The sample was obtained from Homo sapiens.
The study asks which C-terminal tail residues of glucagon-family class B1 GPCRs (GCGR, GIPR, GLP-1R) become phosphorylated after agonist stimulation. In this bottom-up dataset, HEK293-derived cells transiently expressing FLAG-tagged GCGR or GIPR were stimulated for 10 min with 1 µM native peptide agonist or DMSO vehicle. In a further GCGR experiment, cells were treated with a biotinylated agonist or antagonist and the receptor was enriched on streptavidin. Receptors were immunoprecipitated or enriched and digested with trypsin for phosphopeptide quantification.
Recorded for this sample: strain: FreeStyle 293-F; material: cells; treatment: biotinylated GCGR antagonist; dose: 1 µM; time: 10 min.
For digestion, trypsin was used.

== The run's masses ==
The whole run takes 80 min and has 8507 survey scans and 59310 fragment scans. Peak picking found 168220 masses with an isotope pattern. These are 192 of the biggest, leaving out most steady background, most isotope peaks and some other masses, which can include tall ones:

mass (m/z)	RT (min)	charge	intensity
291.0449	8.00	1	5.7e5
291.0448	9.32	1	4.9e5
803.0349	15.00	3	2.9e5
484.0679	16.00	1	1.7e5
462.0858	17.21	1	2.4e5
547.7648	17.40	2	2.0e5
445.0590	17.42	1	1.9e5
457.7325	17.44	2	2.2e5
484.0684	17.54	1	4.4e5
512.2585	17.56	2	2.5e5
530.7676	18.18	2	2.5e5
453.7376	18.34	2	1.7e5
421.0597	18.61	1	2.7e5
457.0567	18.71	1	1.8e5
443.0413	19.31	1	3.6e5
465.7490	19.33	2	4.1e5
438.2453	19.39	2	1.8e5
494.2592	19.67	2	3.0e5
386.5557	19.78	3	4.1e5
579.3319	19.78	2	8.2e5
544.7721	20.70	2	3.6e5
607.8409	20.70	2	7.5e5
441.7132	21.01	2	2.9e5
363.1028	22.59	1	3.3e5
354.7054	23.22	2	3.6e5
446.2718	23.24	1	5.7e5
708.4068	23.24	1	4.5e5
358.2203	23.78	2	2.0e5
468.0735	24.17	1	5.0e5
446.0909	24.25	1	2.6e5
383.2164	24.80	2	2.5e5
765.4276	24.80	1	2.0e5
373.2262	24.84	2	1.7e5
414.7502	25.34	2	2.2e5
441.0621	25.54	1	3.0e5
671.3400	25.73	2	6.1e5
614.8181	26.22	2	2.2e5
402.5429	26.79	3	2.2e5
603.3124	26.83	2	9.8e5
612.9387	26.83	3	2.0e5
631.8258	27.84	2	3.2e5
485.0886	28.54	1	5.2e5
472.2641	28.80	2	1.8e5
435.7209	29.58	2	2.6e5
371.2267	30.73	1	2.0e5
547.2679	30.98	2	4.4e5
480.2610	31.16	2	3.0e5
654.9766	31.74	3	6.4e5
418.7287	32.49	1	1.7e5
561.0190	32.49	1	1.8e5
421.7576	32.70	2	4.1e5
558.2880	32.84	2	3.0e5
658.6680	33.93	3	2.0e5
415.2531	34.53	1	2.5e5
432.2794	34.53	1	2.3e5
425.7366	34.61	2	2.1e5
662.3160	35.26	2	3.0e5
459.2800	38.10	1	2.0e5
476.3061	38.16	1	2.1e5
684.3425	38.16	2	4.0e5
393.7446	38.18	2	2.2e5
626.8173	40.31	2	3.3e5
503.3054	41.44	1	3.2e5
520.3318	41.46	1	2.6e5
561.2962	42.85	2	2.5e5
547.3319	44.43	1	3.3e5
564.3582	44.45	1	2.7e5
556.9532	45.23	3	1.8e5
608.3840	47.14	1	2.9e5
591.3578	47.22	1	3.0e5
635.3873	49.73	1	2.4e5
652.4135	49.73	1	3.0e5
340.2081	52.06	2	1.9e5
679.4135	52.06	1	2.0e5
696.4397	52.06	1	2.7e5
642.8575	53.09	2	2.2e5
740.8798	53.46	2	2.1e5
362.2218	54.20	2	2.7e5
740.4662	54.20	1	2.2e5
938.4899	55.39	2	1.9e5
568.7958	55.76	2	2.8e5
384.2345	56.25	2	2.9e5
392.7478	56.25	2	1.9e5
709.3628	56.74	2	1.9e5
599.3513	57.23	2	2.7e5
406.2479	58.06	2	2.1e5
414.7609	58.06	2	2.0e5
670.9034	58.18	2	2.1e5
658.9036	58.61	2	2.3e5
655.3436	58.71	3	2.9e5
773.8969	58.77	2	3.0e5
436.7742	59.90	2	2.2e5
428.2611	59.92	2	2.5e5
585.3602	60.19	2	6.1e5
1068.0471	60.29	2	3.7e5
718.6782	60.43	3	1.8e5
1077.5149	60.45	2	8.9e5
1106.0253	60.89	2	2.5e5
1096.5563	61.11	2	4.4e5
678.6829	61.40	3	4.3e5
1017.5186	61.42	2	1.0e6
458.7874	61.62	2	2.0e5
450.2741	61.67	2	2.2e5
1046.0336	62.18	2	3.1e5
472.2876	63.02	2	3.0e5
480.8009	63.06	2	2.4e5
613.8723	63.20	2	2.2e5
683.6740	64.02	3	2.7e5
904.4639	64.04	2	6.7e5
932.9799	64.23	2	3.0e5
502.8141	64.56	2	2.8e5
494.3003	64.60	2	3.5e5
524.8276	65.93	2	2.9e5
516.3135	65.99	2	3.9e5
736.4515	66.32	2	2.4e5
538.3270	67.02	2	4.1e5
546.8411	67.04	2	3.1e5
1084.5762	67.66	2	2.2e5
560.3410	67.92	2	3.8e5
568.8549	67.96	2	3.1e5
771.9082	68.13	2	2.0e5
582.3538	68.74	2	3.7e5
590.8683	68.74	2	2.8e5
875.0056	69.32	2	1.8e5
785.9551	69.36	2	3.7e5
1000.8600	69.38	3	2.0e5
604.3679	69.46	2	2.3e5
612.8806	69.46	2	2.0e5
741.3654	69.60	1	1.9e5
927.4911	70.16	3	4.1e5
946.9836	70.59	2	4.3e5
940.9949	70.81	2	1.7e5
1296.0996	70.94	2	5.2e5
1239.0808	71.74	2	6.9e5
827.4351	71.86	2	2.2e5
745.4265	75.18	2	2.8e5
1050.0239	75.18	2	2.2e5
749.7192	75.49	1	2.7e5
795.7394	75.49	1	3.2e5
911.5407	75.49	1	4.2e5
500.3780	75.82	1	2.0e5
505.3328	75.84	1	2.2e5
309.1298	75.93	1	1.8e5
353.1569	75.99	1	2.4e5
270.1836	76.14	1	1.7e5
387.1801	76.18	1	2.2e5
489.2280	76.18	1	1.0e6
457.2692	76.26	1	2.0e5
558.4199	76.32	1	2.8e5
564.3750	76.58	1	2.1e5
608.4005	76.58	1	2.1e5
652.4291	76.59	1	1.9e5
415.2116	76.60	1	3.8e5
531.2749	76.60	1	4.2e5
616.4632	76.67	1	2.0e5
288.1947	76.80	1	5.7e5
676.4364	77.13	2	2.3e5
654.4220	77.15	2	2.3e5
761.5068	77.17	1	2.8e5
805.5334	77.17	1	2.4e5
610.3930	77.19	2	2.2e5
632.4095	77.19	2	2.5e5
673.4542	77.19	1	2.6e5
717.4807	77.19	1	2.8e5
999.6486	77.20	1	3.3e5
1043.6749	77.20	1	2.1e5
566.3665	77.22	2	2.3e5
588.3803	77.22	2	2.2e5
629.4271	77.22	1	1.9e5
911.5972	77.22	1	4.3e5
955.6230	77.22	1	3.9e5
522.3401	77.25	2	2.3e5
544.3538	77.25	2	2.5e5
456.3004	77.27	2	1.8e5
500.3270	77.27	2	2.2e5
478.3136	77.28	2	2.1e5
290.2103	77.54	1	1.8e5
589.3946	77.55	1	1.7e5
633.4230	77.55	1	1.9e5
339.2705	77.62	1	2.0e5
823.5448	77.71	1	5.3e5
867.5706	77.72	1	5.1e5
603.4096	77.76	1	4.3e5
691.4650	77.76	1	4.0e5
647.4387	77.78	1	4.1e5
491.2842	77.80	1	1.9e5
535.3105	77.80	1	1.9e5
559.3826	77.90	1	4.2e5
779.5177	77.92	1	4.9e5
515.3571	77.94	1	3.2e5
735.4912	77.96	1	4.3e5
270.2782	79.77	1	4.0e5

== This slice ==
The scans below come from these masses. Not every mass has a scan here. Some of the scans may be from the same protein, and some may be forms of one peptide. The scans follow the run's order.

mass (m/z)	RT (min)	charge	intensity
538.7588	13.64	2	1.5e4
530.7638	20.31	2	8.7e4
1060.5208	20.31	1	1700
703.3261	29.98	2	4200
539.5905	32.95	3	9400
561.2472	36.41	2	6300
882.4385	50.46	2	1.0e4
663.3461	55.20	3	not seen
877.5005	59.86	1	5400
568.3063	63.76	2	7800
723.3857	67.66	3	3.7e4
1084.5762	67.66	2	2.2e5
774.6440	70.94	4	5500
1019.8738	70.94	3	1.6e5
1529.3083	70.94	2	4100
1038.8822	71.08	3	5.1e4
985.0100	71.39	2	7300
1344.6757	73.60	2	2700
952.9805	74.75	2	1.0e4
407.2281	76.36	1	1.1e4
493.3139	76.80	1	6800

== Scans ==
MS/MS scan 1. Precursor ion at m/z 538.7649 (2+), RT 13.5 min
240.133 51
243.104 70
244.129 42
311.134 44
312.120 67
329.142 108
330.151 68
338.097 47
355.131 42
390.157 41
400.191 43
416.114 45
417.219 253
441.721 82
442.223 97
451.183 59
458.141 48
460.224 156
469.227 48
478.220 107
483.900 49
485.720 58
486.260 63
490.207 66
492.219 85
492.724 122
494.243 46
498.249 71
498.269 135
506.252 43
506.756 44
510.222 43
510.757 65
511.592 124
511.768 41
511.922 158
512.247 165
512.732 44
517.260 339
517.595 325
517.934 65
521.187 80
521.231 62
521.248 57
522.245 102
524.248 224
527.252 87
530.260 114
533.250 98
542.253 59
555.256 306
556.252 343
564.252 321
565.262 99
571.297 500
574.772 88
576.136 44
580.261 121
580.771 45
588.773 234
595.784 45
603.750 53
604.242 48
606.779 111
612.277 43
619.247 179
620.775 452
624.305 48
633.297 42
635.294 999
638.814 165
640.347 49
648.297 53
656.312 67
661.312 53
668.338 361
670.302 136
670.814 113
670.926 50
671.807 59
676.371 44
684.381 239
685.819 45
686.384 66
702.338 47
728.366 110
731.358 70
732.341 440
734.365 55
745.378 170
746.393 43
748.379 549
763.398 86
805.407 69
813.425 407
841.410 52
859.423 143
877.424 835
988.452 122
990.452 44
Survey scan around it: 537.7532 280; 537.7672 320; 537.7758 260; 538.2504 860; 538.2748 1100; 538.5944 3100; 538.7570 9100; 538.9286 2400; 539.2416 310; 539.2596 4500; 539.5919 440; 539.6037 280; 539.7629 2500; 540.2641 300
Putative peptide: AQEIAM(+15.99)QNR, almost certain
Protein: Methylcrotonoyl-CoA carboxylase beta chain, mitochondrial (MCCC2, Q9HCC0)
Fragment matches: 417.22: y3+, 564.25: y4+, 635.29: y5+, 748.38: y6+, 877.42: y7+, 329.14: b3+, 442.22: b4+, 400.19: y3-NH3+, 571.30: y5-CH4SO+, 684.38: y6-CH4SO+, 731.36: y6-NH3+, 859.42: y7-H2O+, 988.45: y8-NH3+, 494.24: y8-H2O++, 311.13: b3-H2O+, 312.12: b3-NH3+, 460.22: internal IAM(+15.99)Q

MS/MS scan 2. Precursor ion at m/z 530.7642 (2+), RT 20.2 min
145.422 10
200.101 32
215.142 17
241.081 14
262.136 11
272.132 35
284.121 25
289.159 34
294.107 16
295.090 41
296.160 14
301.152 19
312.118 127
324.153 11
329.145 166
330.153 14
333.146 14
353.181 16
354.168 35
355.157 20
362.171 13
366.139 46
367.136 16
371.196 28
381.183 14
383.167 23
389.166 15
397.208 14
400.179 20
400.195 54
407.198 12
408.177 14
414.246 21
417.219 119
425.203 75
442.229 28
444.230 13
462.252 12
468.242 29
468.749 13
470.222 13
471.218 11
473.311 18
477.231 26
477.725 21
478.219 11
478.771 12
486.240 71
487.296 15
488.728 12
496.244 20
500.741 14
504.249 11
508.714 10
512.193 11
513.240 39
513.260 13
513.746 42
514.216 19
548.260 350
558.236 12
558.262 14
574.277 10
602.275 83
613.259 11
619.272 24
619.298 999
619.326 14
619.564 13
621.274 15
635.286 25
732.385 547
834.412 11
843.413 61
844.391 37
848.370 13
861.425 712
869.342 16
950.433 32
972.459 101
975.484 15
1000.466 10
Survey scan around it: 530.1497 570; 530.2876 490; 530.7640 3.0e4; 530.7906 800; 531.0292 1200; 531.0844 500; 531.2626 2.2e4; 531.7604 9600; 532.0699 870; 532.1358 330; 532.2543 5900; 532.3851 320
Compared with scan 1, the neutral mass is about 16.00 Da lighter. The peaks in common include that scan's b3+, b4+ and y3+. Shifted by that mass: that scan's y4+ to 548.26, y5+ to 619.30, y6+ to 732.39, y7+ to 861.43.
Putative peptide: AQEIAMQNR, almost certain
Protein: Methylcrotonoyl-CoA carboxylase beta chain, mitochondrial (MCCC2, Q9HCC0)
Fragment matches: 289.16: y2+, 417.22: y3+, 548.26: y4+, 619.30: y5+, 732.39: y6+, 861.43: y7+, 200.10: b2+, 329.15: b3+, 442.23: b4+, 513.26: b5+, 272.13: y2-NH3+, 400.20: y3-NH3+, 602.28: y5-NH3+, 843.41: y7-H2O+, 844.39: y7-NH3+, 972.46: y8-NH3+, 486.24: y8-H2O++, 312.12: b3-NH3+, 425.20: b4-NH3+, 496.24: b5-NH3+, 301.15: a3+, 444.23: internal IAMQ

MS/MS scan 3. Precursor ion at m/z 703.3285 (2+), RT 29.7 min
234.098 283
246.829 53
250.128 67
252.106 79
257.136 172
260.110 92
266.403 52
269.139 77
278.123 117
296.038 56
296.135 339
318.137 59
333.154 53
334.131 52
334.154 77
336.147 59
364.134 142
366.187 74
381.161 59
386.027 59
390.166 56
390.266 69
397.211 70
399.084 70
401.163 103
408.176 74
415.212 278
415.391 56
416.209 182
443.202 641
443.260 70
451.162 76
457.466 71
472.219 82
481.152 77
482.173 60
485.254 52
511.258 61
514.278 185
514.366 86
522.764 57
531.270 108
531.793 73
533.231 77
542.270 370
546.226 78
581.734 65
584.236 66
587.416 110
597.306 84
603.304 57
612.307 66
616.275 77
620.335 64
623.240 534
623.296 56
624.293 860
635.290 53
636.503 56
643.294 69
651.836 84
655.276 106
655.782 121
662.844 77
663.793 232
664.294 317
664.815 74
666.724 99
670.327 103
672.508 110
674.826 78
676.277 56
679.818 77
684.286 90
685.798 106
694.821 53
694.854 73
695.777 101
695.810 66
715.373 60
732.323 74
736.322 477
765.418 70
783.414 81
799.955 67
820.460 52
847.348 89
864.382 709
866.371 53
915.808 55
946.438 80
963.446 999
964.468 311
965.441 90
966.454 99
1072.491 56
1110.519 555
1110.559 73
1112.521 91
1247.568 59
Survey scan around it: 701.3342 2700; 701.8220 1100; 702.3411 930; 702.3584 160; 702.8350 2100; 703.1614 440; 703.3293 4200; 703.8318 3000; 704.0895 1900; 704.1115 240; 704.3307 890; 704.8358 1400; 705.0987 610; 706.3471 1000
Putative peptide: GTHFVQLC(+57.02)C(+57.02)QR, almost certain
Protein: Methylcrotonoyl-CoA carboxylase beta chain, mitochondrial (MCCC2, Q9HCC0)
Fragment matches: 623.24: y4+, 736.32: y5+, 864.38: y6+, 963.45: y7+, 1110.52: y8+, 1247.57: y9+, 624.29: y9++, 674.83: y10++, 296.14: b3+, 443.20: b4+, 542.27: b5+, 670.33: b6+, 783.41: b7+, 472.22: b8++, 616.28: b10++, 847.35: y6-NH3+, 946.44: y7-NH3+, 278.12: b3-H2O+, 415.21: a4+, 514.28: a5+, 694.82: prec-NH3++

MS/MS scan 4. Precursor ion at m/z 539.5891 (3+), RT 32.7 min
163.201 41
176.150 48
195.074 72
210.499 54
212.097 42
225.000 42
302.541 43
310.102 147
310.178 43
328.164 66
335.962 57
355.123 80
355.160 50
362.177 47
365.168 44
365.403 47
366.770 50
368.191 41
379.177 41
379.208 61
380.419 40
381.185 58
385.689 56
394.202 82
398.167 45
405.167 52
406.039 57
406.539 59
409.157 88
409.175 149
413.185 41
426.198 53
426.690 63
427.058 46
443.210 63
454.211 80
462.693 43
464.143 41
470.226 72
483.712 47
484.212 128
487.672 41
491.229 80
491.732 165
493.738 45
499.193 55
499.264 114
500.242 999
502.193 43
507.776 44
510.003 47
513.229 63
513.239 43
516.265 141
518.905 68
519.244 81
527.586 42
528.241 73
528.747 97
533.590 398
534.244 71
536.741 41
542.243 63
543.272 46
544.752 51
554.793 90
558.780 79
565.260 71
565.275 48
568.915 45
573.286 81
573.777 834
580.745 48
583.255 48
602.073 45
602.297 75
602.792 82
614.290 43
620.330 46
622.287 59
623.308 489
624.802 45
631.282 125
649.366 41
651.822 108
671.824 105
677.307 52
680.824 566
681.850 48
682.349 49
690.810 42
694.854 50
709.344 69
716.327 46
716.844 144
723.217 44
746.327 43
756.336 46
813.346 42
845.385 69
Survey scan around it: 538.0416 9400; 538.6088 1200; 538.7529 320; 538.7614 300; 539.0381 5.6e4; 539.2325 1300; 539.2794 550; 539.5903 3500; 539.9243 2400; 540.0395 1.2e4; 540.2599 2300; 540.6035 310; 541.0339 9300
Putative peptide: (+57.02)-QADVFPDRDHFGR, more likely than not
Protein: Methylcrotonoyl-CoA carboxylase beta chain, mitochondrial (MCCC2, Q9HCC0), if the peptide is right
Fragment matches: 379.21: y3+, 516.27: y4+, 394.20: y6++, 500.24: y8++, 573.78: y9++, 623.31: y10++, 680.82: y11++, 493.74: b8++, 362.18: y3-NH3+, 385.69: y6-NH3++, 491.73: y8-NH3++, 565.26: y9-NH3++, 671.82: y11-H2O++, 355.12: b3-NH3+, 813.35: b7-NH3+, 542.24: b9-H2O++, 533.59: prec-H2O+++, 484.21: internal PDRD

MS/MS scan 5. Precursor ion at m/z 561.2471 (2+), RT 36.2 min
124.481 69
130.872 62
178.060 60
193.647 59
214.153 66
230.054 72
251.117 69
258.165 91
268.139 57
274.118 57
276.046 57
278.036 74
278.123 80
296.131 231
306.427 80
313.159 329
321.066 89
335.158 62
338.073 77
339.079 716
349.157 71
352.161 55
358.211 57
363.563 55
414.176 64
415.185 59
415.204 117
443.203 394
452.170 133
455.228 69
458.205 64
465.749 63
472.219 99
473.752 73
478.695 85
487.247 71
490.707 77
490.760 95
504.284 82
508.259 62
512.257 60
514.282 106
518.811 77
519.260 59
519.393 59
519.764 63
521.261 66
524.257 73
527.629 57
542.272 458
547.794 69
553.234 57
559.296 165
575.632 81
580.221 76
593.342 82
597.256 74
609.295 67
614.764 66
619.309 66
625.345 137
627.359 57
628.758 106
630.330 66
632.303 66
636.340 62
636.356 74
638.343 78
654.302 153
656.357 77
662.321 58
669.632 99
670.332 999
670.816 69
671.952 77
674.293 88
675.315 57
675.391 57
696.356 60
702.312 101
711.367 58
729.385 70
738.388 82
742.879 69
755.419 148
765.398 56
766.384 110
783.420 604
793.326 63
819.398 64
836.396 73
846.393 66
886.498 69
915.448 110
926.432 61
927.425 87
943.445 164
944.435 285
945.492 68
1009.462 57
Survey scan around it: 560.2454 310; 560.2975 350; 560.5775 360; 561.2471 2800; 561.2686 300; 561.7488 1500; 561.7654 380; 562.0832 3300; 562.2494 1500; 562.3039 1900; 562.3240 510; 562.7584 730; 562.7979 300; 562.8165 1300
Against scan 3, the neutral mass is about 284.16 Da lighter. Recurring here: that scan's b3+, b4+, b5+, b6+, b7+ and b8++. Moved by the same mass: that scan's y4+ to 339.08 (y2+ here), y6+ to 580.22 (y4+ here).
Putative peptide: GTHFVQLC(+57.02)C(+57.02), almost certain
Protein: Methylcrotonoyl-CoA carboxylase beta chain, mitochondrial (MCCC2, Q9HCC0)
Fragment matches: 339.08: y2+, 580.22: y4+, 296.13: b3+, 443.20: b4+, 542.27: b5+, 670.33: b6+, 783.42: b7+, 943.45: b8+, 472.22: b8++, 321.07: y2-H2O+, 278.12: b3-H2O+, 524.26: b5-H2O+, 765.40: b7-H2O+, 766.38: b7-NH3+, 268.14: a3+, 755.42: a7+, 915.45: a8+

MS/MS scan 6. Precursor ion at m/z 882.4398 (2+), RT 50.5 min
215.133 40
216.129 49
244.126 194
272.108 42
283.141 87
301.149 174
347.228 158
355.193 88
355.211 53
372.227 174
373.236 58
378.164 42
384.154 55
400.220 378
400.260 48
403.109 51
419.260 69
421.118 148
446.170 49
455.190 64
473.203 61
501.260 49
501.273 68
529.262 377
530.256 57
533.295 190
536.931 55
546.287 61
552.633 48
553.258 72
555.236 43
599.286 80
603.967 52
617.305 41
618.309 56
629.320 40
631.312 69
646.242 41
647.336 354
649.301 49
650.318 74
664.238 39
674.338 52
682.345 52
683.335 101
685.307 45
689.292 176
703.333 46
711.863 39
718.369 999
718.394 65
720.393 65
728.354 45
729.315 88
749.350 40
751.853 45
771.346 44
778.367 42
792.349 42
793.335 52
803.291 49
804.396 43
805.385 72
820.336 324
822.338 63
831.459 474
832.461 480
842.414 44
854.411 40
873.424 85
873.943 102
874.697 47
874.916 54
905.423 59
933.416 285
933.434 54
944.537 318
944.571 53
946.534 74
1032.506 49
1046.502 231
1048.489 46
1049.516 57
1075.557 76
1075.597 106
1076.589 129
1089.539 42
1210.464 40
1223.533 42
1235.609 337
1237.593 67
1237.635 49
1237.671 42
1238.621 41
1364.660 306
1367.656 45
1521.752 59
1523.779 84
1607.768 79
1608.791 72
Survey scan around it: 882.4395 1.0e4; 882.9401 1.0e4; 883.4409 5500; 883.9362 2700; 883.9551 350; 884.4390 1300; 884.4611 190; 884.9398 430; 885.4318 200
Putative peptide: (+57.02)-VSGVEC(+57.02)MIIANDATVK, highly likely
Protein: Methylcrotonoyl-CoA carboxylase beta chain, mitochondrial (MCCC2, Q9HCC0)
Fragment matches: 347.23: y3+, 533.30: y5+, 647.34: y6+, 718.37: y7+, 831.46: y8+, 944.54: y9+, 1075.60: y10+, 1235.61: y11+, 618.31: y11++, 1364.66: y12+, 1607.77: y15+, 804.40: y15++, 244.13: b2+, 301.15: b3+, 400.22: b4+, 529.26: b5+, 689.29: b6+, 820.34: b7+, 933.42: b8+, 1046.50: b9+, 400.26: y4-H2O+, 629.32: y6-H2O+, 283.14: b3-H2O+, 372.23: a4+, 905.42: a8+, 873.42: prec-H2O++, 403.11: internal EC(+57.02)M-H2O, 421.12: internal EC(+57.02)M, 446.17: internal GVEC(+57.02), 832.46: y8+ iso1

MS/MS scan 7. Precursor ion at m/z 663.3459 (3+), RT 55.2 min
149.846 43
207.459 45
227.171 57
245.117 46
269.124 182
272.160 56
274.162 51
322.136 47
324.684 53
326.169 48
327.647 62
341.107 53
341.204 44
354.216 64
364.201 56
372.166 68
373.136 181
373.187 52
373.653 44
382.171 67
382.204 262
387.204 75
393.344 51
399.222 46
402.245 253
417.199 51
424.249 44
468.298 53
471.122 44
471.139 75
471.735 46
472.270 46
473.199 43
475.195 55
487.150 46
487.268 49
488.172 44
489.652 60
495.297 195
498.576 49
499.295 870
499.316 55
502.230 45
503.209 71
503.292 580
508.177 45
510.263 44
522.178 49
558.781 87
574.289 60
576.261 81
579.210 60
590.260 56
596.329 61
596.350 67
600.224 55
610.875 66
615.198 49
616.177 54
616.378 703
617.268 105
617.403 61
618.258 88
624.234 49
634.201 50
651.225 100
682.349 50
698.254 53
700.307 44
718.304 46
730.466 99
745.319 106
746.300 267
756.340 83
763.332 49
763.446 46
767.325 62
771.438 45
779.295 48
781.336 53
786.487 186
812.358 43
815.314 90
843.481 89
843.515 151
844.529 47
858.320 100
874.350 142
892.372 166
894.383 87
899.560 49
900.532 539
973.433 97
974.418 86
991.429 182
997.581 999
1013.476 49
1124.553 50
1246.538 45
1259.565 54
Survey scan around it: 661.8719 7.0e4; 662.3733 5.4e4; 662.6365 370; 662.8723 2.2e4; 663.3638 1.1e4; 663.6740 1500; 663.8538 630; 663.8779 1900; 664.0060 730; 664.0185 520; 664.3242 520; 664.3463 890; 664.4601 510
Putative peptide: QLYDNEEVPGGGIITGIGR, almost certain
Protein: Methylcrotonoyl-CoA carboxylase beta chain, mitochondrial (MCCC2, Q9HCC0)
Fragment matches: 402.25: y4+, 503.29: y5+, 616.38: y6+, 786.49: y8+, 843.52: y9+, 900.53: y10+, 997.58: y11+, 499.30: y11++, 763.33: b6+, 892.37: b7+, 991.43: b8+, 1259.57: b12+, 387.20: b3-H2O+, 502.23: b4-H2O+, 503.21: b4-NH3+, 617.27: b5-NH3+, 745.32: b6-H2O+, 746.30: b6-NH3+, 874.35: b7-H2O+, 973.43: b8-H2O+, 974.42: b8-NH3+, 269.12: internal PGGG, 272.16: internal ITG, 373.14: internal NEE, 495.30: internal PGGGII

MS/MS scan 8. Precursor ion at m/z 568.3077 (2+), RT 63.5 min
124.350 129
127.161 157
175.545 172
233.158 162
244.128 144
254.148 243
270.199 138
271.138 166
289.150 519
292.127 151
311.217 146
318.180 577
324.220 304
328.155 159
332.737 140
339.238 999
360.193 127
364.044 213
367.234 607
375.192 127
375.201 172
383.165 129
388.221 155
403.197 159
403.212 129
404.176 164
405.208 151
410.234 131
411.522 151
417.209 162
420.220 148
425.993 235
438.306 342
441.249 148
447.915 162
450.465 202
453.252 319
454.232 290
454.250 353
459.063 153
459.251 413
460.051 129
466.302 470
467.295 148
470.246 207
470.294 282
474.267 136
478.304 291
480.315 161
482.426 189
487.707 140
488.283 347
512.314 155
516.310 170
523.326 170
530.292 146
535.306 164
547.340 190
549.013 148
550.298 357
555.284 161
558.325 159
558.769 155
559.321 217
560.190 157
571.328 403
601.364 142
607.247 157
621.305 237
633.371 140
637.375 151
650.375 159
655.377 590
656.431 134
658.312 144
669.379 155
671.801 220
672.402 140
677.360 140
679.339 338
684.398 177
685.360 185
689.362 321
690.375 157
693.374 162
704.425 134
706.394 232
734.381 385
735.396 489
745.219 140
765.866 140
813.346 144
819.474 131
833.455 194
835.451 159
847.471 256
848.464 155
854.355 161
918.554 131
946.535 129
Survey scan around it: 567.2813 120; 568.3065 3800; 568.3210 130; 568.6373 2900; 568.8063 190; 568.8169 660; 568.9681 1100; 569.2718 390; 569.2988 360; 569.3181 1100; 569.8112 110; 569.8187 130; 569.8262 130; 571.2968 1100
Putative peptide: IFGYPVGIVGN, more likely than not
Protein: Methylcrotonoyl-CoA carboxylase beta chain, mitochondrial (MCCC2, Q9HCC0), if the peptide is right
Fragment matches: 289.15: y3+, 459.25: y5+, 558.33: y6+, 655.38: y7+, 318.18: b3+, 677.36: b6+, 734.38: b7+, 847.47: b8+, 946.54: b9+, 271.14: y3-H2O+, 706.39: a7+, 819.47: a8+

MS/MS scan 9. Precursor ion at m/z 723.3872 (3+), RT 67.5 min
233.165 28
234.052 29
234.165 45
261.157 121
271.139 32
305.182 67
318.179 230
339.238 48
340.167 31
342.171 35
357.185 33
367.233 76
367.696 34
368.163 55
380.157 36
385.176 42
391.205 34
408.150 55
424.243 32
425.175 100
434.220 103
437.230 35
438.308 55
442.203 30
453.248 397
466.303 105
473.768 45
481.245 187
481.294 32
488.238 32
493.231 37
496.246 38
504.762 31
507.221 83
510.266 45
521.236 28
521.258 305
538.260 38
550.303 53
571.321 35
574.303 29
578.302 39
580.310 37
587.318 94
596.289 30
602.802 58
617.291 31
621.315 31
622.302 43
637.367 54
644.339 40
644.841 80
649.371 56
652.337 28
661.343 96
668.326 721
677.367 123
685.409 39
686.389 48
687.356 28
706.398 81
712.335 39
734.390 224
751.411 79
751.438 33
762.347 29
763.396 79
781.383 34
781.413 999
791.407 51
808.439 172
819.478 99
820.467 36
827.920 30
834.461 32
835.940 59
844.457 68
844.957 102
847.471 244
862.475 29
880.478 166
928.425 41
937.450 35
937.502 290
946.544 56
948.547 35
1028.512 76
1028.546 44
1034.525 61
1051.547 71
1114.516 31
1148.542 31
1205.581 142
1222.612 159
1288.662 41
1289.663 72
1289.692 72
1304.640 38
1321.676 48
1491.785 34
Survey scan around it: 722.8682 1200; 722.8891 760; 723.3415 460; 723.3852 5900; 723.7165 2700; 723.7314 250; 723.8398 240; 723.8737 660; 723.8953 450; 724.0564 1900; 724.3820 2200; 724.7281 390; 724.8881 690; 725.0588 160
Putative peptide: IFGYPVGIVGNNGVLFSESAK, almost certain
Protein: Methylcrotonoyl-CoA carboxylase beta chain, mitochondrial (MCCC2, Q9HCC0)
Fragment matches: 305.18: y3+, 434.22: y4+, 521.26: y5+, 668.33: y6+, 781.41: y7+, 391.21: y7++, 880.48: y8+, 937.50: y9+, 1051.55: y10+, 1222.61: y12+, 1321.68: y13+, 661.34: y13++, 1491.79: y15+, 844.46: y17++, 261.16: b2+, 318.18: b3+, 481.25: b4+, 578.30: b5+, 677.37: b6+, 734.39: b7+, 847.47: b8+, 946.54: b9+, 1288.66: b13+, 763.40: y7-H2O+, 862.48: y8-H2O+, 1034.53: y10-NH3+, 1205.58: y12-NH3+, 602.80: y12-H2O++, 1304.64: y13-NH3+, 652.34: y13-H2O++, 835.94: y17-NH3++, 233.17: a2+, 453.25: a4+, 550.30: a5+, 649.37: a6+, 706.40: a7+, 819.48: a8+, 271.14: internal VGN, 367.23: internal PVGI, 368.16: internal FGY, 466.30: internal PVGIV, 844.96: y17++ iso1

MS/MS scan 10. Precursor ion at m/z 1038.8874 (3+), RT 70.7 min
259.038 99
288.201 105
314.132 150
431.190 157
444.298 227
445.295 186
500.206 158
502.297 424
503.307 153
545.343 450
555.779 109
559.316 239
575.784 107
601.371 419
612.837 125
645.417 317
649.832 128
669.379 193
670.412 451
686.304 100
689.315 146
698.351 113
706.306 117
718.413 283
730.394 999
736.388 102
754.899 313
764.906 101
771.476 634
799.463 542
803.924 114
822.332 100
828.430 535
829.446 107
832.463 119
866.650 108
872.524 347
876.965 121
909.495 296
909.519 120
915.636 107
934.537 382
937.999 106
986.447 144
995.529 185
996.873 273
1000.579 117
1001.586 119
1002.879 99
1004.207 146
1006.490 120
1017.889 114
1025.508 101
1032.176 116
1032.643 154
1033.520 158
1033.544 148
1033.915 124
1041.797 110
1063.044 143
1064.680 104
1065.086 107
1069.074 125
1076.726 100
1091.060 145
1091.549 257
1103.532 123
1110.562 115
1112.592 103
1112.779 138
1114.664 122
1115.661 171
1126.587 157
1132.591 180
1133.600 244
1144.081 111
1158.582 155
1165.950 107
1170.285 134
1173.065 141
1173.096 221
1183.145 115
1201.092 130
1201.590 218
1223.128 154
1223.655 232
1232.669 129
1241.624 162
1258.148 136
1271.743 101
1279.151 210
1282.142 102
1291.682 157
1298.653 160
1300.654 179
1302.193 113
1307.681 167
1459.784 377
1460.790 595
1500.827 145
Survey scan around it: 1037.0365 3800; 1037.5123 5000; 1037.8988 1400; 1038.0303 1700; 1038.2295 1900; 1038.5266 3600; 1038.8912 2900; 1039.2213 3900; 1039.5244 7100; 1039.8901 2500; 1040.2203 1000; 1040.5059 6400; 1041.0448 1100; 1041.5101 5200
Putative peptide: KLDVTIEPSEE(+57.02)PLFPADELYGIVGANLK, more likely than not / KLDVTIEPSE(+57.02)EPLFPADELYGIVGANLK, less likely
Protein: Methylcrotonoyl-CoA carboxylase beta chain, mitochondrial (MCCC2, Q9HCC0), if the peptide is right
Fragment matches for the first candidate: 502.30: y5+, 601.37: y6+, 771.48: y8+, 934.54: y9+, 1291.68: y12+, 1459.78: y14+, 730.39: y14++, 803.92: y15++, 1158.58: y21++, 1223.13: y22++, 670.41: b6+, 799.46: b7+, 1112.59: b10+, 1298.65: b11+, 649.83: b11++, 698.35: b12++, 754.90: b13++, 828.43: b14++, 876.97: b15++, 1091.06: b19++, 1201.09: b21++, 1025.51: b18-H2O++, 689.32: internal PADELY, 1201.59: b21++ iso1, 1460.79: y14+ iso1

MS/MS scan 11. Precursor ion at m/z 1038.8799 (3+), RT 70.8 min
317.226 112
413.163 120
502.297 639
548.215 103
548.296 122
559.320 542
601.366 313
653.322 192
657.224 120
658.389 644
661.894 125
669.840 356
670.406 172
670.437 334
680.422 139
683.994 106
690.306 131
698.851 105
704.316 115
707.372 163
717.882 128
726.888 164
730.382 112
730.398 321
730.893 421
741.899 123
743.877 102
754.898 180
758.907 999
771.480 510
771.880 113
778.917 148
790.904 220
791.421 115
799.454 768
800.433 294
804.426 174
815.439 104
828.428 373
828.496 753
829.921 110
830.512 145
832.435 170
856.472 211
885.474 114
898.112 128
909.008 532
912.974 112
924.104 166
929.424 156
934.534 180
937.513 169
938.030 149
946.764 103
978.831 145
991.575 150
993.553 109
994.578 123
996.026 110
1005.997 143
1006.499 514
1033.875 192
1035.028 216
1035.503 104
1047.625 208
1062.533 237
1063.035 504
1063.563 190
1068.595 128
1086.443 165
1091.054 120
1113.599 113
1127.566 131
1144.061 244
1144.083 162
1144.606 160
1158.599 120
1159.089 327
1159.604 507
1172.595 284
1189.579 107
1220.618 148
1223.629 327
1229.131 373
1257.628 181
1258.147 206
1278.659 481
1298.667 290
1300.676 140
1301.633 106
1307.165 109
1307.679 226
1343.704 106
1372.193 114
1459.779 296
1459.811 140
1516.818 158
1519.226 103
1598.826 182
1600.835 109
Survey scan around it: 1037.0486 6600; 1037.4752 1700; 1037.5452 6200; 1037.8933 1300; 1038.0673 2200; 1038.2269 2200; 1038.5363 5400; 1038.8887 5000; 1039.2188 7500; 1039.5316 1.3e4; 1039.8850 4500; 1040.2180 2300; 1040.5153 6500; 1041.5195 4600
Putative peptide: unknown

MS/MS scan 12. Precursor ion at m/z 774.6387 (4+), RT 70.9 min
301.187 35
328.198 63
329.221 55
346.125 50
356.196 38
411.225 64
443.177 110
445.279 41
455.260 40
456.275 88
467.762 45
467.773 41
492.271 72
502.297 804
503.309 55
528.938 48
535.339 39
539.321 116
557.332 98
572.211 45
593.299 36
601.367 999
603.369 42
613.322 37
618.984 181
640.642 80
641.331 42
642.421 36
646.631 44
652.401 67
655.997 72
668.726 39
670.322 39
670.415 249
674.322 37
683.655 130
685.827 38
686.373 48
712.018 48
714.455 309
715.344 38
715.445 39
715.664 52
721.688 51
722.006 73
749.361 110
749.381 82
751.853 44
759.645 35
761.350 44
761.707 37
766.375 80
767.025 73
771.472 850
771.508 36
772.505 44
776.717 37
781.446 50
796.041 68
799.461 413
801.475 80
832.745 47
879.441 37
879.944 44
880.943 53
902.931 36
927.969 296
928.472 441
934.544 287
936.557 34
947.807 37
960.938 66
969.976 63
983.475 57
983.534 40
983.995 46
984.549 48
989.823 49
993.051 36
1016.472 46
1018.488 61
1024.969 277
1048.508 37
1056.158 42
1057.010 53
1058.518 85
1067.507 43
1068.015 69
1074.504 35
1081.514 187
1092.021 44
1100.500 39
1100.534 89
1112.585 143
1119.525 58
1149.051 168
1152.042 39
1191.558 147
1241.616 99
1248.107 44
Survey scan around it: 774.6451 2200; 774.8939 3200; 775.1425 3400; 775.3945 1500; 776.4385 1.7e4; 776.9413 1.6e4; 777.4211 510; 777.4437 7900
Putative peptide: KLDVTIEPSEEPLFPADELYGIVGANLK with a calcium ion in place of two protons (+37.947 Da); the site is not settled, highly likely
Protein: Methylcrotonoyl-CoA carboxylase beta chain, mitochondrial (MCCC2, Q9HCC0)
Fragment matches: 445.28: y4+, 502.30: y5+, 601.37: y6+, 301.19: y6++, 714.46: y7+, 771.47: y8+, 934.54: y9+, 467.77: y9++, 749.36: y14++, 879.44: y16++, 927.97: y17++, 1057.01: y19++, 1100.53: y20++, 1149.05: y21++, 456.28: b4+, 557.33: b5+, 670.42: b6+, 799.46: b7+, 983.53: b9+, 492.27: b9++, 1112.59: b10+, 1241.62: b11+, 1024.97: b18++, 1081.51: b19++, 1191.56: b21++, 1248.11: b22++, 983.48: y18-H2O++, 984.00: y18-NH3++, 1048.51: y19-NH3++, 1092.02: y20-NH3++, 539.32: b5-H2O+, 652.40: b6-H2O+, 781.45: b7-H2O+, 1016.47: b18-NH3++, 329.22: a3+, 642.42: a6+, 346.13: internal SEE, 356.20: internal GANL, 443.18: internal EPSE, 879.94: y16++ iso1, 928.47: y17++ iso1

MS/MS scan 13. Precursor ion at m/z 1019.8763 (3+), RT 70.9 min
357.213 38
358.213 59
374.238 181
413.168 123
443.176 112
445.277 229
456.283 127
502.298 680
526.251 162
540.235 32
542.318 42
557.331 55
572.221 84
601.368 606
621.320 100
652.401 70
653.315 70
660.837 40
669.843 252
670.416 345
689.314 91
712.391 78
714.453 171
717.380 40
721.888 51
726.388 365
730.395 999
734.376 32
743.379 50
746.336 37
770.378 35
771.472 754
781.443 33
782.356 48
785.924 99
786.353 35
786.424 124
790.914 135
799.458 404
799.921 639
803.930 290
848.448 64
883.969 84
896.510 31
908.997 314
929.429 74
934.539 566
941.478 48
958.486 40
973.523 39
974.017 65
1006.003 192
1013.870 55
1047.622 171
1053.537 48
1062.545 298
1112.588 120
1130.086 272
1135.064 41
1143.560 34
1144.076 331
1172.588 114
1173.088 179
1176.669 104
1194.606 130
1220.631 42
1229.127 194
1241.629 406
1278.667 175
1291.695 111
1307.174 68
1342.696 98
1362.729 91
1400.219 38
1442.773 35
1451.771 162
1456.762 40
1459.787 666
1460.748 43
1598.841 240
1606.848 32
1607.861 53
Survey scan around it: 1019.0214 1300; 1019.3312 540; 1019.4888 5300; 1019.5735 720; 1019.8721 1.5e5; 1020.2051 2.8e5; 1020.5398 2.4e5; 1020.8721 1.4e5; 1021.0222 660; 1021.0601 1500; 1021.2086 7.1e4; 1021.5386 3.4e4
Compared with scan 12, this peptide measures about 37.92 Da lighter. Recurring here: that scan's b10+, b11+, y4+, y5+, y6+, y7+, y8+ and y9+. Moved by the same mass, divided by the ion's charge: that scan's b18++ to 1006.00, b19++ to 1062.55, b21++ to 1172.59, b22++ to 1229.13, y14++ to 730.40.
Putative peptide: KLDVTIEPSEEPLFPADELYGIVGANLK, almost certain
Protein: Methylcrotonoyl-CoA carboxylase beta chain, mitochondrial (MCCC2, Q9HCC0)
Fragment matches: 374.24: y3+, 445.28: y4+, 502.30: y5+, 601.37: y6+, 714.45: y7+, 771.47: y8+, 934.54: y9+, 1047.62: y10+, 1176.67: y11+, 1291.70: y12+, 1362.73: y13+, 1459.79: y14+, 730.40: y14++, 1606.85: y15+, 803.93: y15++, 909.00: y17++, 973.52: y18++, 1130.09: y21++, 1194.61: y22++, 357.21: b3+, 456.28: b4+, 557.33: b5+, 670.42: b6+, 799.46: b7+, 896.51: b8+, 1112.59: b10+, 1241.63: b11+, 621.32: b11++, 669.84: b12++, 1451.77: b13+, 726.39: b13++, 1598.84: b14+, 799.92: b14++, 848.45: b15++, 883.97: b16++, 941.48: b17++, 1006.00: b18++, 1062.55: b19++, 1144.08: b20++, 1172.59: b21++, 1229.13: b22++, 1278.67: b23++, 1307.17: b24++, 1342.70: b25++, 721.89: y14-NH3++, 1400.22: y26-NH3++, 1456.76: y27-NH3++, 652.40: b6-H2O+, 781.44: b7-H2O+, 660.84: b12-H2O++, 717.38: b13-H2O++, 790.91: b14-H2O++, 1053.54: b19-H2O++, 1135.06: b20-H2O++, 1013.87: prec-H2O+++, 358.21: internal PLF, 413.17: internal PADE, 443.18: internal EPSE, 526.25: internal PADEL, 540.24: internal PSEEP, 653.32: internal PSEEPL, 689.31: internal PADELY, 974.02: y18++ iso1, 1173.09: b21++ iso1, 1607.86: y15+ iso1

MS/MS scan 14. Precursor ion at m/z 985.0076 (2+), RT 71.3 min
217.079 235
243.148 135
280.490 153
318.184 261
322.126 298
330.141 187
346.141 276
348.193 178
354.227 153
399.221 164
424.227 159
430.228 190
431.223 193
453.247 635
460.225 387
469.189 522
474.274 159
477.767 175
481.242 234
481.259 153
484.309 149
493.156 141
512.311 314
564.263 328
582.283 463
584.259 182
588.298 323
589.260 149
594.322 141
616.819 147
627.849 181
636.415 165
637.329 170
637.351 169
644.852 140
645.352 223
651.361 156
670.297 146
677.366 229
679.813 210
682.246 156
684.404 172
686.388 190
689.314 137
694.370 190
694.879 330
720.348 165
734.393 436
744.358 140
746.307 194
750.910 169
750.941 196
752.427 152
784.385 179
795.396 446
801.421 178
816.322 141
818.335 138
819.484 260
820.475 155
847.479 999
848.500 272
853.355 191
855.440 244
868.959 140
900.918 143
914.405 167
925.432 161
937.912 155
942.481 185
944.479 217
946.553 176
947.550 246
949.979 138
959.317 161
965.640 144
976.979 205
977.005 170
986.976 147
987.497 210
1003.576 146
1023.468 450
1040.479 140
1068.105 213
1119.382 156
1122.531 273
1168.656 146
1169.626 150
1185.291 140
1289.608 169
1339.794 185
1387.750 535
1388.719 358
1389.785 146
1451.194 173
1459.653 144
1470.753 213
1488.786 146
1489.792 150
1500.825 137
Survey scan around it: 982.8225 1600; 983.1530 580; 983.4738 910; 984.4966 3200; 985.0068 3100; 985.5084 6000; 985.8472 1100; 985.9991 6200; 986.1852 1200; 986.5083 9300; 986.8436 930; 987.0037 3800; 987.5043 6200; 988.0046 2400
Relative to scan 9, the neutral mass is about 199.14 Da lighter. Recurring here: that scan's b3+, b4+, b6+, b7+, b8+ and b9+. Shifted by that mass: scan 9's y5+ to 322.13 (y3+ here), y6+ to 469.19 (y4+ here), y7+ to 582.28 (y5+ here), y12+ to 1023.47 (y10+ here), y13+ to 1122.53 (y11+ here).
Putative peptide: IFGYPVGIVGNNGVLFSES, almost certain
Protein: Methylcrotonoyl-CoA carboxylase beta chain, mitochondrial (MCCC2, Q9HCC0)
Fragment matches: 322.13: y3+, 469.19: y4+, 582.28: y5+, 1023.47: y10+, 1122.53: y11+, 1488.79: y15+, 318.18: b3+, 481.24: b4+, 677.37: b6+, 734.39: b7+, 847.48: b8+, 946.55: b9+, 1003.58: b10+, 1387.75: b14+, 1500.83: b15+, 217.08: y2-H2O+, 564.26: y5-H2O+, 720.35: y7-H2O+, 1470.75: y15-H2O+, 243.15: b2-H2O+, 819.48: a8+, 348.19: internal LFS, 1489.79: y15+ iso1

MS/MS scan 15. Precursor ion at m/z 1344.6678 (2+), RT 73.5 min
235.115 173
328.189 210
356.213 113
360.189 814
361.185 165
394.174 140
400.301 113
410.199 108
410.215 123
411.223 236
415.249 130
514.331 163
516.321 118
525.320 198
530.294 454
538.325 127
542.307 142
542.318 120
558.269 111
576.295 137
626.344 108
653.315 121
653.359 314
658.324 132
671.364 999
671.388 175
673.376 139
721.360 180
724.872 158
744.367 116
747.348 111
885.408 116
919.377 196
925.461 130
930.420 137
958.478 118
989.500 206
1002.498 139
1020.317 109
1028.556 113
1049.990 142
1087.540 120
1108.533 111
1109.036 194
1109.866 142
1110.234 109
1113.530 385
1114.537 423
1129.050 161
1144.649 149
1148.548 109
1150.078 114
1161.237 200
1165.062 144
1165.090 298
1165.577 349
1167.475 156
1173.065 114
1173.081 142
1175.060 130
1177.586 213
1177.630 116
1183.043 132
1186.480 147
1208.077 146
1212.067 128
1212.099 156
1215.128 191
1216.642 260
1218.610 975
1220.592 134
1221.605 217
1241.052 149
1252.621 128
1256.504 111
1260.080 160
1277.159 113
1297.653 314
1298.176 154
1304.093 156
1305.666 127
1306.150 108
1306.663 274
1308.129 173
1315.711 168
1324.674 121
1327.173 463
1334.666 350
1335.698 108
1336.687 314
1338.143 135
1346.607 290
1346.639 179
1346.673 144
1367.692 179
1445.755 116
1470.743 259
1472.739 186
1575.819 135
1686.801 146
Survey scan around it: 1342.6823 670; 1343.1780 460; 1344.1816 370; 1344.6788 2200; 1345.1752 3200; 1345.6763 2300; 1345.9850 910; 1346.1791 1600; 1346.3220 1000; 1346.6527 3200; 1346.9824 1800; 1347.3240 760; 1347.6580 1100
Putative peptide: LDVTIEPSEEPLFPADELYGIVGAN, highly likely
Protein: Methylcrotonoyl-CoA carboxylase beta chain, mitochondrial (MCCC2, Q9HCC0)
Fragment matches: 360.19: y4+, 530.29: y6+, 1218.61: y12+, 1575.82: y15+, 328.19: b3+, 542.32: b5+, 671.36: b6+, 1113.53: b10+, 1470.74: b13+, 411.22: b4-H2O+, 653.36: b6-H2O+, 1305.67: b12-H2O+, 653.32: internal PSEEPL, 1114.54: b10+ iso1

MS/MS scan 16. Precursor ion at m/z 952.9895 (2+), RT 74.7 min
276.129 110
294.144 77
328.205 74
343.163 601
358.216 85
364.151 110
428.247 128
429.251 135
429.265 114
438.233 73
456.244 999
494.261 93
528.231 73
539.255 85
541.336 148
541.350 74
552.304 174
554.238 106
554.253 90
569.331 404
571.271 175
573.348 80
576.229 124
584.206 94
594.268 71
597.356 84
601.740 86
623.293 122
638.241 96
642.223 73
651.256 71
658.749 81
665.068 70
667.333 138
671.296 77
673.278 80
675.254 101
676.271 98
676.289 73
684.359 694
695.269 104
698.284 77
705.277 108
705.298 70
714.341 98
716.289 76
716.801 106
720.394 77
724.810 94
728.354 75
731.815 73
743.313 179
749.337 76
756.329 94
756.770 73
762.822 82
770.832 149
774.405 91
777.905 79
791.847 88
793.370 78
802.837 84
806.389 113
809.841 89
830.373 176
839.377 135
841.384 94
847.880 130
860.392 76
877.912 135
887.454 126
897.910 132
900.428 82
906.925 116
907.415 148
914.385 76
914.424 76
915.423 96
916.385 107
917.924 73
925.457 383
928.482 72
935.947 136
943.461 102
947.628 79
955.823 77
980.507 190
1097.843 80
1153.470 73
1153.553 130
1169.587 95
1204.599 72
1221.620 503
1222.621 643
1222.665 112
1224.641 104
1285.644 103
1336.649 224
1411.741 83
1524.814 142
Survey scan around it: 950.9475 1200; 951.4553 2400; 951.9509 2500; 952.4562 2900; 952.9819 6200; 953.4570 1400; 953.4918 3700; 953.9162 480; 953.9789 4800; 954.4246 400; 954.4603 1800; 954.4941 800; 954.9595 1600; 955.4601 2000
Putative peptide: IDNLIDPGSPFLELSQF, almost certain
Protein: Methylcrotonoyl-CoA carboxylase beta chain, mitochondrial (MCCC2, Q9HCC0)
Fragment matches: 294.14: y2+, 494.26: y4+, 623.29: y5+, 980.51: y8+, 1221.62: y11+, 1336.65: y12+, 343.16: b3+, 456.24: b4+, 569.33: b5+, 684.36: b6+, 925.46: b9+, 1169.59: b11+, 1524.81: b14+, 364.15: y3-NH3+, 1204.60: y11-NH3+, 438.23: b4-H2O+, 552.30: b5-NH3+, 667.33: b6-NH3+, 541.34: a5+, 358.22: internal PFL, 1222.62: y11+ iso1

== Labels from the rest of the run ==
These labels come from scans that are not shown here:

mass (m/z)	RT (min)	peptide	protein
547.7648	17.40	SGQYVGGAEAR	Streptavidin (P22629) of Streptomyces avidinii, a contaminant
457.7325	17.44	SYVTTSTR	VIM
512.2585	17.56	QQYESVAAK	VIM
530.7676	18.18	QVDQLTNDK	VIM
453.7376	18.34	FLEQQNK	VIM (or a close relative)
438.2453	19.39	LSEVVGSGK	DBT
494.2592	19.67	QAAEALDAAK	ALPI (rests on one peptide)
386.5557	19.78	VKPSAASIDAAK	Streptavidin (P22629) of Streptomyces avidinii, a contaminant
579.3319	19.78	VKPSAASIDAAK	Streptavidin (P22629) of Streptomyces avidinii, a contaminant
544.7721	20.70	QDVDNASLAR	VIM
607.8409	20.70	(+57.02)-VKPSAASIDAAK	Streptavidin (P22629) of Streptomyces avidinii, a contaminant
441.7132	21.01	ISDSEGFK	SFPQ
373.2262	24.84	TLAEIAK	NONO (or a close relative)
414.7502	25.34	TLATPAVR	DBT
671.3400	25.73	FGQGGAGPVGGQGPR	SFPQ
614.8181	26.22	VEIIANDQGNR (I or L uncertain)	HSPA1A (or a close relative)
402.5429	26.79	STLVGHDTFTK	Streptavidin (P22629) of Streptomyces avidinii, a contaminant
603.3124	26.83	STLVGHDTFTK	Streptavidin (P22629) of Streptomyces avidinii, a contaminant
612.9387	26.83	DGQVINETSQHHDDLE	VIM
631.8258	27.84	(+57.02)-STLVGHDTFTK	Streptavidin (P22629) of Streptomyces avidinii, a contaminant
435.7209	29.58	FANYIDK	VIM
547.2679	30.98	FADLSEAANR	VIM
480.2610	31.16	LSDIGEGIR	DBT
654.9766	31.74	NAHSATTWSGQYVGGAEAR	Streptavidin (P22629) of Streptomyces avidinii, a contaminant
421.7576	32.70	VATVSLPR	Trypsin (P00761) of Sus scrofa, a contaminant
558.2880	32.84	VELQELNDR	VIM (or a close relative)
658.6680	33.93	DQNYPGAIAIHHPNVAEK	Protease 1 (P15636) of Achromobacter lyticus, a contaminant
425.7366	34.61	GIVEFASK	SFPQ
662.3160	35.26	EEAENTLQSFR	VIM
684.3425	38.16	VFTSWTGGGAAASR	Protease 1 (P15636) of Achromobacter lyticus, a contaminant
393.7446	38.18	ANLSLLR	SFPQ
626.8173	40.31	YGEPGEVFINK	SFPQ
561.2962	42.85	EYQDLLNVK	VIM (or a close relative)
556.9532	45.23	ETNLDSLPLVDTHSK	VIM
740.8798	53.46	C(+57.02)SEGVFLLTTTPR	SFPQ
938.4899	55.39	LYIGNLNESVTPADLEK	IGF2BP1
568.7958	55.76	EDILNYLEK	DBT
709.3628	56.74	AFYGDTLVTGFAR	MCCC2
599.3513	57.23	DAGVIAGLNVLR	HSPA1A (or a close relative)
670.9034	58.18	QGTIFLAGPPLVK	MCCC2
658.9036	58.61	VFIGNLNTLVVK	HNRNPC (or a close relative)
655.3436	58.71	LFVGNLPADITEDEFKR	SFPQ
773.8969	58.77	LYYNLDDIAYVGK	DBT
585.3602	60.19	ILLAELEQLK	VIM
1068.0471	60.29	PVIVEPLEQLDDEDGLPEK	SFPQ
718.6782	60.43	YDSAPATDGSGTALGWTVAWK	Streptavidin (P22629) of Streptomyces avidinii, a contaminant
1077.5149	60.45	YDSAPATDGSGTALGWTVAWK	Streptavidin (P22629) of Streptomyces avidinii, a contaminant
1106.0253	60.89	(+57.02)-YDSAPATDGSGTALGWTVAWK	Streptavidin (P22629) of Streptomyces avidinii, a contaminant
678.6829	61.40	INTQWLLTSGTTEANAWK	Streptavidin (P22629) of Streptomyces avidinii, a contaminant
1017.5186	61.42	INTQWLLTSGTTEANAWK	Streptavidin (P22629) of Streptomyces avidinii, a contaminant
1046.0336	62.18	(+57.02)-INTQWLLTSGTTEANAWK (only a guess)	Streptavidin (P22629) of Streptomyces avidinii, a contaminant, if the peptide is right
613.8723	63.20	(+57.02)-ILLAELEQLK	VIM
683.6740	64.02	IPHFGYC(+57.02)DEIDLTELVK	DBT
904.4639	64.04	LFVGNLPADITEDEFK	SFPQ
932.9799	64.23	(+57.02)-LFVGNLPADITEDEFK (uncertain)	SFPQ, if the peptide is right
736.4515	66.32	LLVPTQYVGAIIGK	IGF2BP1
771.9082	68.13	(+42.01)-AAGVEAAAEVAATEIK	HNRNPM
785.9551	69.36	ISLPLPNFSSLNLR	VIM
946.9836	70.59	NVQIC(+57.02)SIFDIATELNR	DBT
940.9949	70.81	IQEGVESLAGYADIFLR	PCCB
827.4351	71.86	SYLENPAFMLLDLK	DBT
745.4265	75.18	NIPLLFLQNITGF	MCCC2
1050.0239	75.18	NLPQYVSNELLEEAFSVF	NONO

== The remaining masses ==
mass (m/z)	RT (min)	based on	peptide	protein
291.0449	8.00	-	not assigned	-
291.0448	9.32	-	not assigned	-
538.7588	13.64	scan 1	AQEIAM(+15.99)QNR	MCCC2
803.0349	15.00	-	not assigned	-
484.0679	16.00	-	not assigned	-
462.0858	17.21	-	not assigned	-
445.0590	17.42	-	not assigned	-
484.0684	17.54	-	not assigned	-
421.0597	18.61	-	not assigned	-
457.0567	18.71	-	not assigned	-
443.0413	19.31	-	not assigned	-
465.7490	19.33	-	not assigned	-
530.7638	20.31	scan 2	AQEIAMQNR	MCCC2
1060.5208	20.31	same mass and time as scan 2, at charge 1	AQEIAMQNR	MCCC2
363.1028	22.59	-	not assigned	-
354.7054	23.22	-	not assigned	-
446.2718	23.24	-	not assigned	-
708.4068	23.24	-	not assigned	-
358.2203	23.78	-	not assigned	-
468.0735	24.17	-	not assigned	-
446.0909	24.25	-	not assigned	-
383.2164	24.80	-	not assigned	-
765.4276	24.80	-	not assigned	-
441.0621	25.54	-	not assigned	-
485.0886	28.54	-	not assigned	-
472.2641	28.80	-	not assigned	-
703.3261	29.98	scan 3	GTHFVQLC(+57.02)C(+57.02)QR	MCCC2
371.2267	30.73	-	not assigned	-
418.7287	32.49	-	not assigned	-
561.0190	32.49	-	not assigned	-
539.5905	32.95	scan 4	(+57.02)-QADVFPDRDHFGR (uncertain)	MCCC2, if the peptide is right
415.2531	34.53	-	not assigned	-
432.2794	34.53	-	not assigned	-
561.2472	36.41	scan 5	GTHFVQLC(+57.02)C(+57.02)	MCCC2
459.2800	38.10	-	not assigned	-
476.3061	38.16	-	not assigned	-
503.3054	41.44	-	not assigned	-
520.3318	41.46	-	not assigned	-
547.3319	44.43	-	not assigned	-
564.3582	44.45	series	probably a PEG-type polymer or detergent, in a series with steps of C2H4O	-
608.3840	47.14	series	probably a PEG-type polymer or detergent, in a series with steps of C2H4O	-
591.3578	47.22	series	probably a PEG-type polymer or detergent, in a series with steps of C2H4O	-
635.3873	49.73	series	probably a PEG-type polymer or detergent, in a series with steps of C2H4O	-
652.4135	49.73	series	probably a PEG-type polymer or detergent, in a series with steps of C2H4O	-
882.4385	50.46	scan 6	(+57.02)-VSGVEC(+57.02)MIIANDATVK	MCCC2
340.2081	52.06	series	probably a PEG-type polymer or detergent, in a series with steps of C2H4O	-
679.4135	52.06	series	probably a PEG-type polymer or detergent, in a series with steps of C2H4O	-
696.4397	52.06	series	probably a PEG-type polymer or detergent, in a series with steps of C2H4O	-
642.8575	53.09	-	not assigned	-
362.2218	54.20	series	probably a PEG-type polymer or detergent, in a series with steps of C2H4O	-
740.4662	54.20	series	probably a PEG-type polymer or detergent, in a series with steps of C2H4O	-
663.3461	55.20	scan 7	QLYDNEEVPGGGIITGIGR	MCCC2
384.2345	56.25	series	probably a PEG-type polymer or detergent, in a series with steps of C2H4O	-
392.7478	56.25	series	probably a PEG-type polymer or detergent, in a series with steps of C2H4O	-
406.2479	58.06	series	probably a PEG-type polymer or detergent, in a series with steps of C2H4O	-
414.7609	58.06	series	probably a PEG-type polymer or detergent, in a series with steps of C2H4O	-
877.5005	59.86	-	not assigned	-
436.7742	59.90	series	probably a PEG-type polymer or detergent, in a series with steps of C2H4O	-
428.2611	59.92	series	probably a PEG-type polymer or detergent, in a series with steps of C2H4O	-
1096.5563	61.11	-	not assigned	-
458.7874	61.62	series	probably a PEG-type polymer or detergent, in a series with steps of C2H4O	-
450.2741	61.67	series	probably a PEG-type polymer or detergent, in a series with steps of C2H4O	-
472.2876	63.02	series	probably a PEG-type polymer or detergent, in a series with steps of C2H4O	-
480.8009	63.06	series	probably a PEG-type polymer or detergent, in a series with steps of C2H4O	-
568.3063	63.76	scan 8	IFGYPVGIVGN (uncertain)	MCCC2, if the peptide is right
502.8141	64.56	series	probably a PEG-type polymer or detergent, in a series with steps of C2H4O	-
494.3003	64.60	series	probably a PEG-type polymer or detergent, in a series with steps of C2H4O	-
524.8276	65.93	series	probably a PEG-type polymer or detergent, in a series with steps of C2H4O	-
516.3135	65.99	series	probably a PEG-type polymer or detergent, in a series with steps of C2H4O	-
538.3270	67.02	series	probably a PEG-type polymer or detergent, in a series with steps of C2H4O	-
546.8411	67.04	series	probably a PEG-type polymer or detergent, in a series with steps of C2H4O	-
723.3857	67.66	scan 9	IFGYPVGIVGNNGVLFSESAK	MCCC2
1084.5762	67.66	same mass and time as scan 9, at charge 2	IFGYPVGIVGNNGVLFSESAK	MCCC2
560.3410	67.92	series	probably a PEG-type polymer or detergent, in a series with steps of C2H4O	-
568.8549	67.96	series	probably a PEG-type polymer or detergent, in a series with steps of C2H4O	-
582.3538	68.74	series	probably a PEG-type polymer or detergent, in a series with steps of C2H4O	-
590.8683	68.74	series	probably a PEG-type polymer or detergent, in a series with steps of C2H4O	-
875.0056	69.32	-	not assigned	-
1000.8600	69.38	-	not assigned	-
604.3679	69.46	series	probably a PEG-type polymer or detergent, in a series with steps of C2H4O	-
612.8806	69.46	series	probably a PEG-type polymer or detergent, in a series with steps of C2H4O	-
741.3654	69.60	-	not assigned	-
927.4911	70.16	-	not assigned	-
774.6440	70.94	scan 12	KLDVTIEPSEEPLFPADELYGIVGANLK and a calcium ion in place of two protons (+37.947 Da), position not fixed by the fragments	MCCC2
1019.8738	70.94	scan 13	KLDVTIEPSEEPLFPADELYGIVGANLK	MCCC2
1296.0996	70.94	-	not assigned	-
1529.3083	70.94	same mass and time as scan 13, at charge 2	KLDVTIEPSEEPLFPADELYGIVGANLK	MCCC2
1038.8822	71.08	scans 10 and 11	KLDVTIEPSEE(+57.02)PLFPADELYGIVGANLK (uncertain)	MCCC2, if the peptide is right
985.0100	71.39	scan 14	IFGYPVGIVGNNGVLFSES	MCCC2
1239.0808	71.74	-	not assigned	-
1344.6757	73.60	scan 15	LDVTIEPSEEPLFPADELYGIVGAN	MCCC2
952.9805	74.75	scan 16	IDNLIDPGSPFLELSQF	MCCC2
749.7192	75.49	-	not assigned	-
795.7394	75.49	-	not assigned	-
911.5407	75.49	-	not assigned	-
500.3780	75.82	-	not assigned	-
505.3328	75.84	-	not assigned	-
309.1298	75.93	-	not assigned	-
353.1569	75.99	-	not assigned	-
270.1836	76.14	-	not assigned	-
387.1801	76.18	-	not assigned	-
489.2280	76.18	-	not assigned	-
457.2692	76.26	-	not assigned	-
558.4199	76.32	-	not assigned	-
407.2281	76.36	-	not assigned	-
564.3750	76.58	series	probably a PEG-type polymer or detergent, in a series with steps of C2H4O	-
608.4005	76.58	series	probably a PEG-type polymer or detergent, in a series with steps of C2H4O	-
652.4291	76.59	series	probably a PEG-type polymer or detergent, in a series with steps of C2H4O	-
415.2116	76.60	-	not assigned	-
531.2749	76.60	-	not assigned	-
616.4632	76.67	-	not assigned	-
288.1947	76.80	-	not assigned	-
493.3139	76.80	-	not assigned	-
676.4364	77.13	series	probably a PEG-type polymer or detergent, in a series with steps of C2H4O	-
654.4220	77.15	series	probably a PEG-type polymer or detergent, in a series with steps of C2H4O	-
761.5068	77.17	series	probably a PEG-type polymer or detergent, in a series with steps of C2H4O	-
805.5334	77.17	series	probably a PEG-type polymer or detergent, in a series with steps of C2H4O	-
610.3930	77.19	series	probably a PEG-type polymer or detergent, in a series with steps of C2H4O	-
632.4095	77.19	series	probably a PEG-type polymer or detergent, in a series with steps of C2H4O	-
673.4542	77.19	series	probably a PEG-type polymer or detergent, in a series with steps of C2H4O	-
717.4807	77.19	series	probably a PEG-type polymer or detergent, in a series with steps of C2H4O	-
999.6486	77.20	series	probably a PEG-type polymer or detergent, in a series with steps of C2H4O	-
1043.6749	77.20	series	probably a PEG-type polymer or detergent, in a series with steps of C2H4O	-
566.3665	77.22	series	probably a PEG-type polymer or detergent, in a series with steps of C2H4O	-
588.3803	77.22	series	probably a PEG-type polymer or detergent, in a series with steps of C2H4O	-
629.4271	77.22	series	probably a PEG-type polymer or detergent, in a series with steps of C2H4O	-
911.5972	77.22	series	probably a PEG-type polymer or detergent, in a series with steps of C2H4O	-
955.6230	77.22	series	probably a PEG-type polymer or detergent, in a series with steps of C2H4O	-
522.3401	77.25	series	probably a PEG-type polymer or detergent, in a series with steps of C2H4O	-
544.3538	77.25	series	probably a PEG-type polymer or detergent, in a series with steps of C2H4O	-
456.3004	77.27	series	probably a PEG-type polymer or detergent, in a series with steps of C2H4O	-
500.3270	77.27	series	probably a PEG-type polymer or detergent, in a series with steps of C2H4O	-
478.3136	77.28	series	probably a PEG-type polymer or detergent, in a series with steps of C2H4O	-
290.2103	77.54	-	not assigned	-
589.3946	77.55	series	probably a PEG-type polymer or detergent, in a series with steps of C2H4O	-
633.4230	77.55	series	probably a PEG-type polymer or detergent, in a series with steps of C2H4O	-
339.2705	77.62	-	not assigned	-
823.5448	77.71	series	probably a PEG-type polymer or detergent, in a series with steps of C2H4O	-
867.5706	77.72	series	probably a PEG-type polymer or detergent, in a series with steps of C2H4O	-
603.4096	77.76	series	probably a PEG-type polymer or detergent, in a series with steps of C2H4O	-
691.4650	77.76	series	probably a PEG-type polymer or detergent, in a series with steps of C2H4O	-
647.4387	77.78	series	probably a PEG-type polymer or detergent, in a series with steps of C2H4O	-
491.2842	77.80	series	probably a PEG-type polymer or detergent, in a series with steps of C2H4O	-
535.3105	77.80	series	probably a PEG-type polymer or detergent, in a series with steps of C2H4O	-
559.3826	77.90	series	probably a PEG-type polymer or detergent, in a series with steps of C2H4O	-
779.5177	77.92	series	probably a PEG-type polymer or detergent, in a series with steps of C2H4O	-
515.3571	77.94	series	probably a PEG-type polymer or detergent, in a series with steps of C2H4O	-
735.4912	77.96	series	probably a PEG-type polymer or detergent, in a series with steps of C2H4O	-
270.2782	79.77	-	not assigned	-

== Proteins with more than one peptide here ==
- Scans 1, 2, 3, 5, 6, 7, 9, 12, 13, 14, 15 and 16: 10 peptides of Methylcrotonoyl-CoA carboxylase beta chain, mitochondrial (MCCC2, Q9HCC0). These scans cover residues 87-103, 107-141, 156-164, 299-326, 362-382 and 384-394 of its 563 residues. Scans 4, 8 and 10 may belong here too.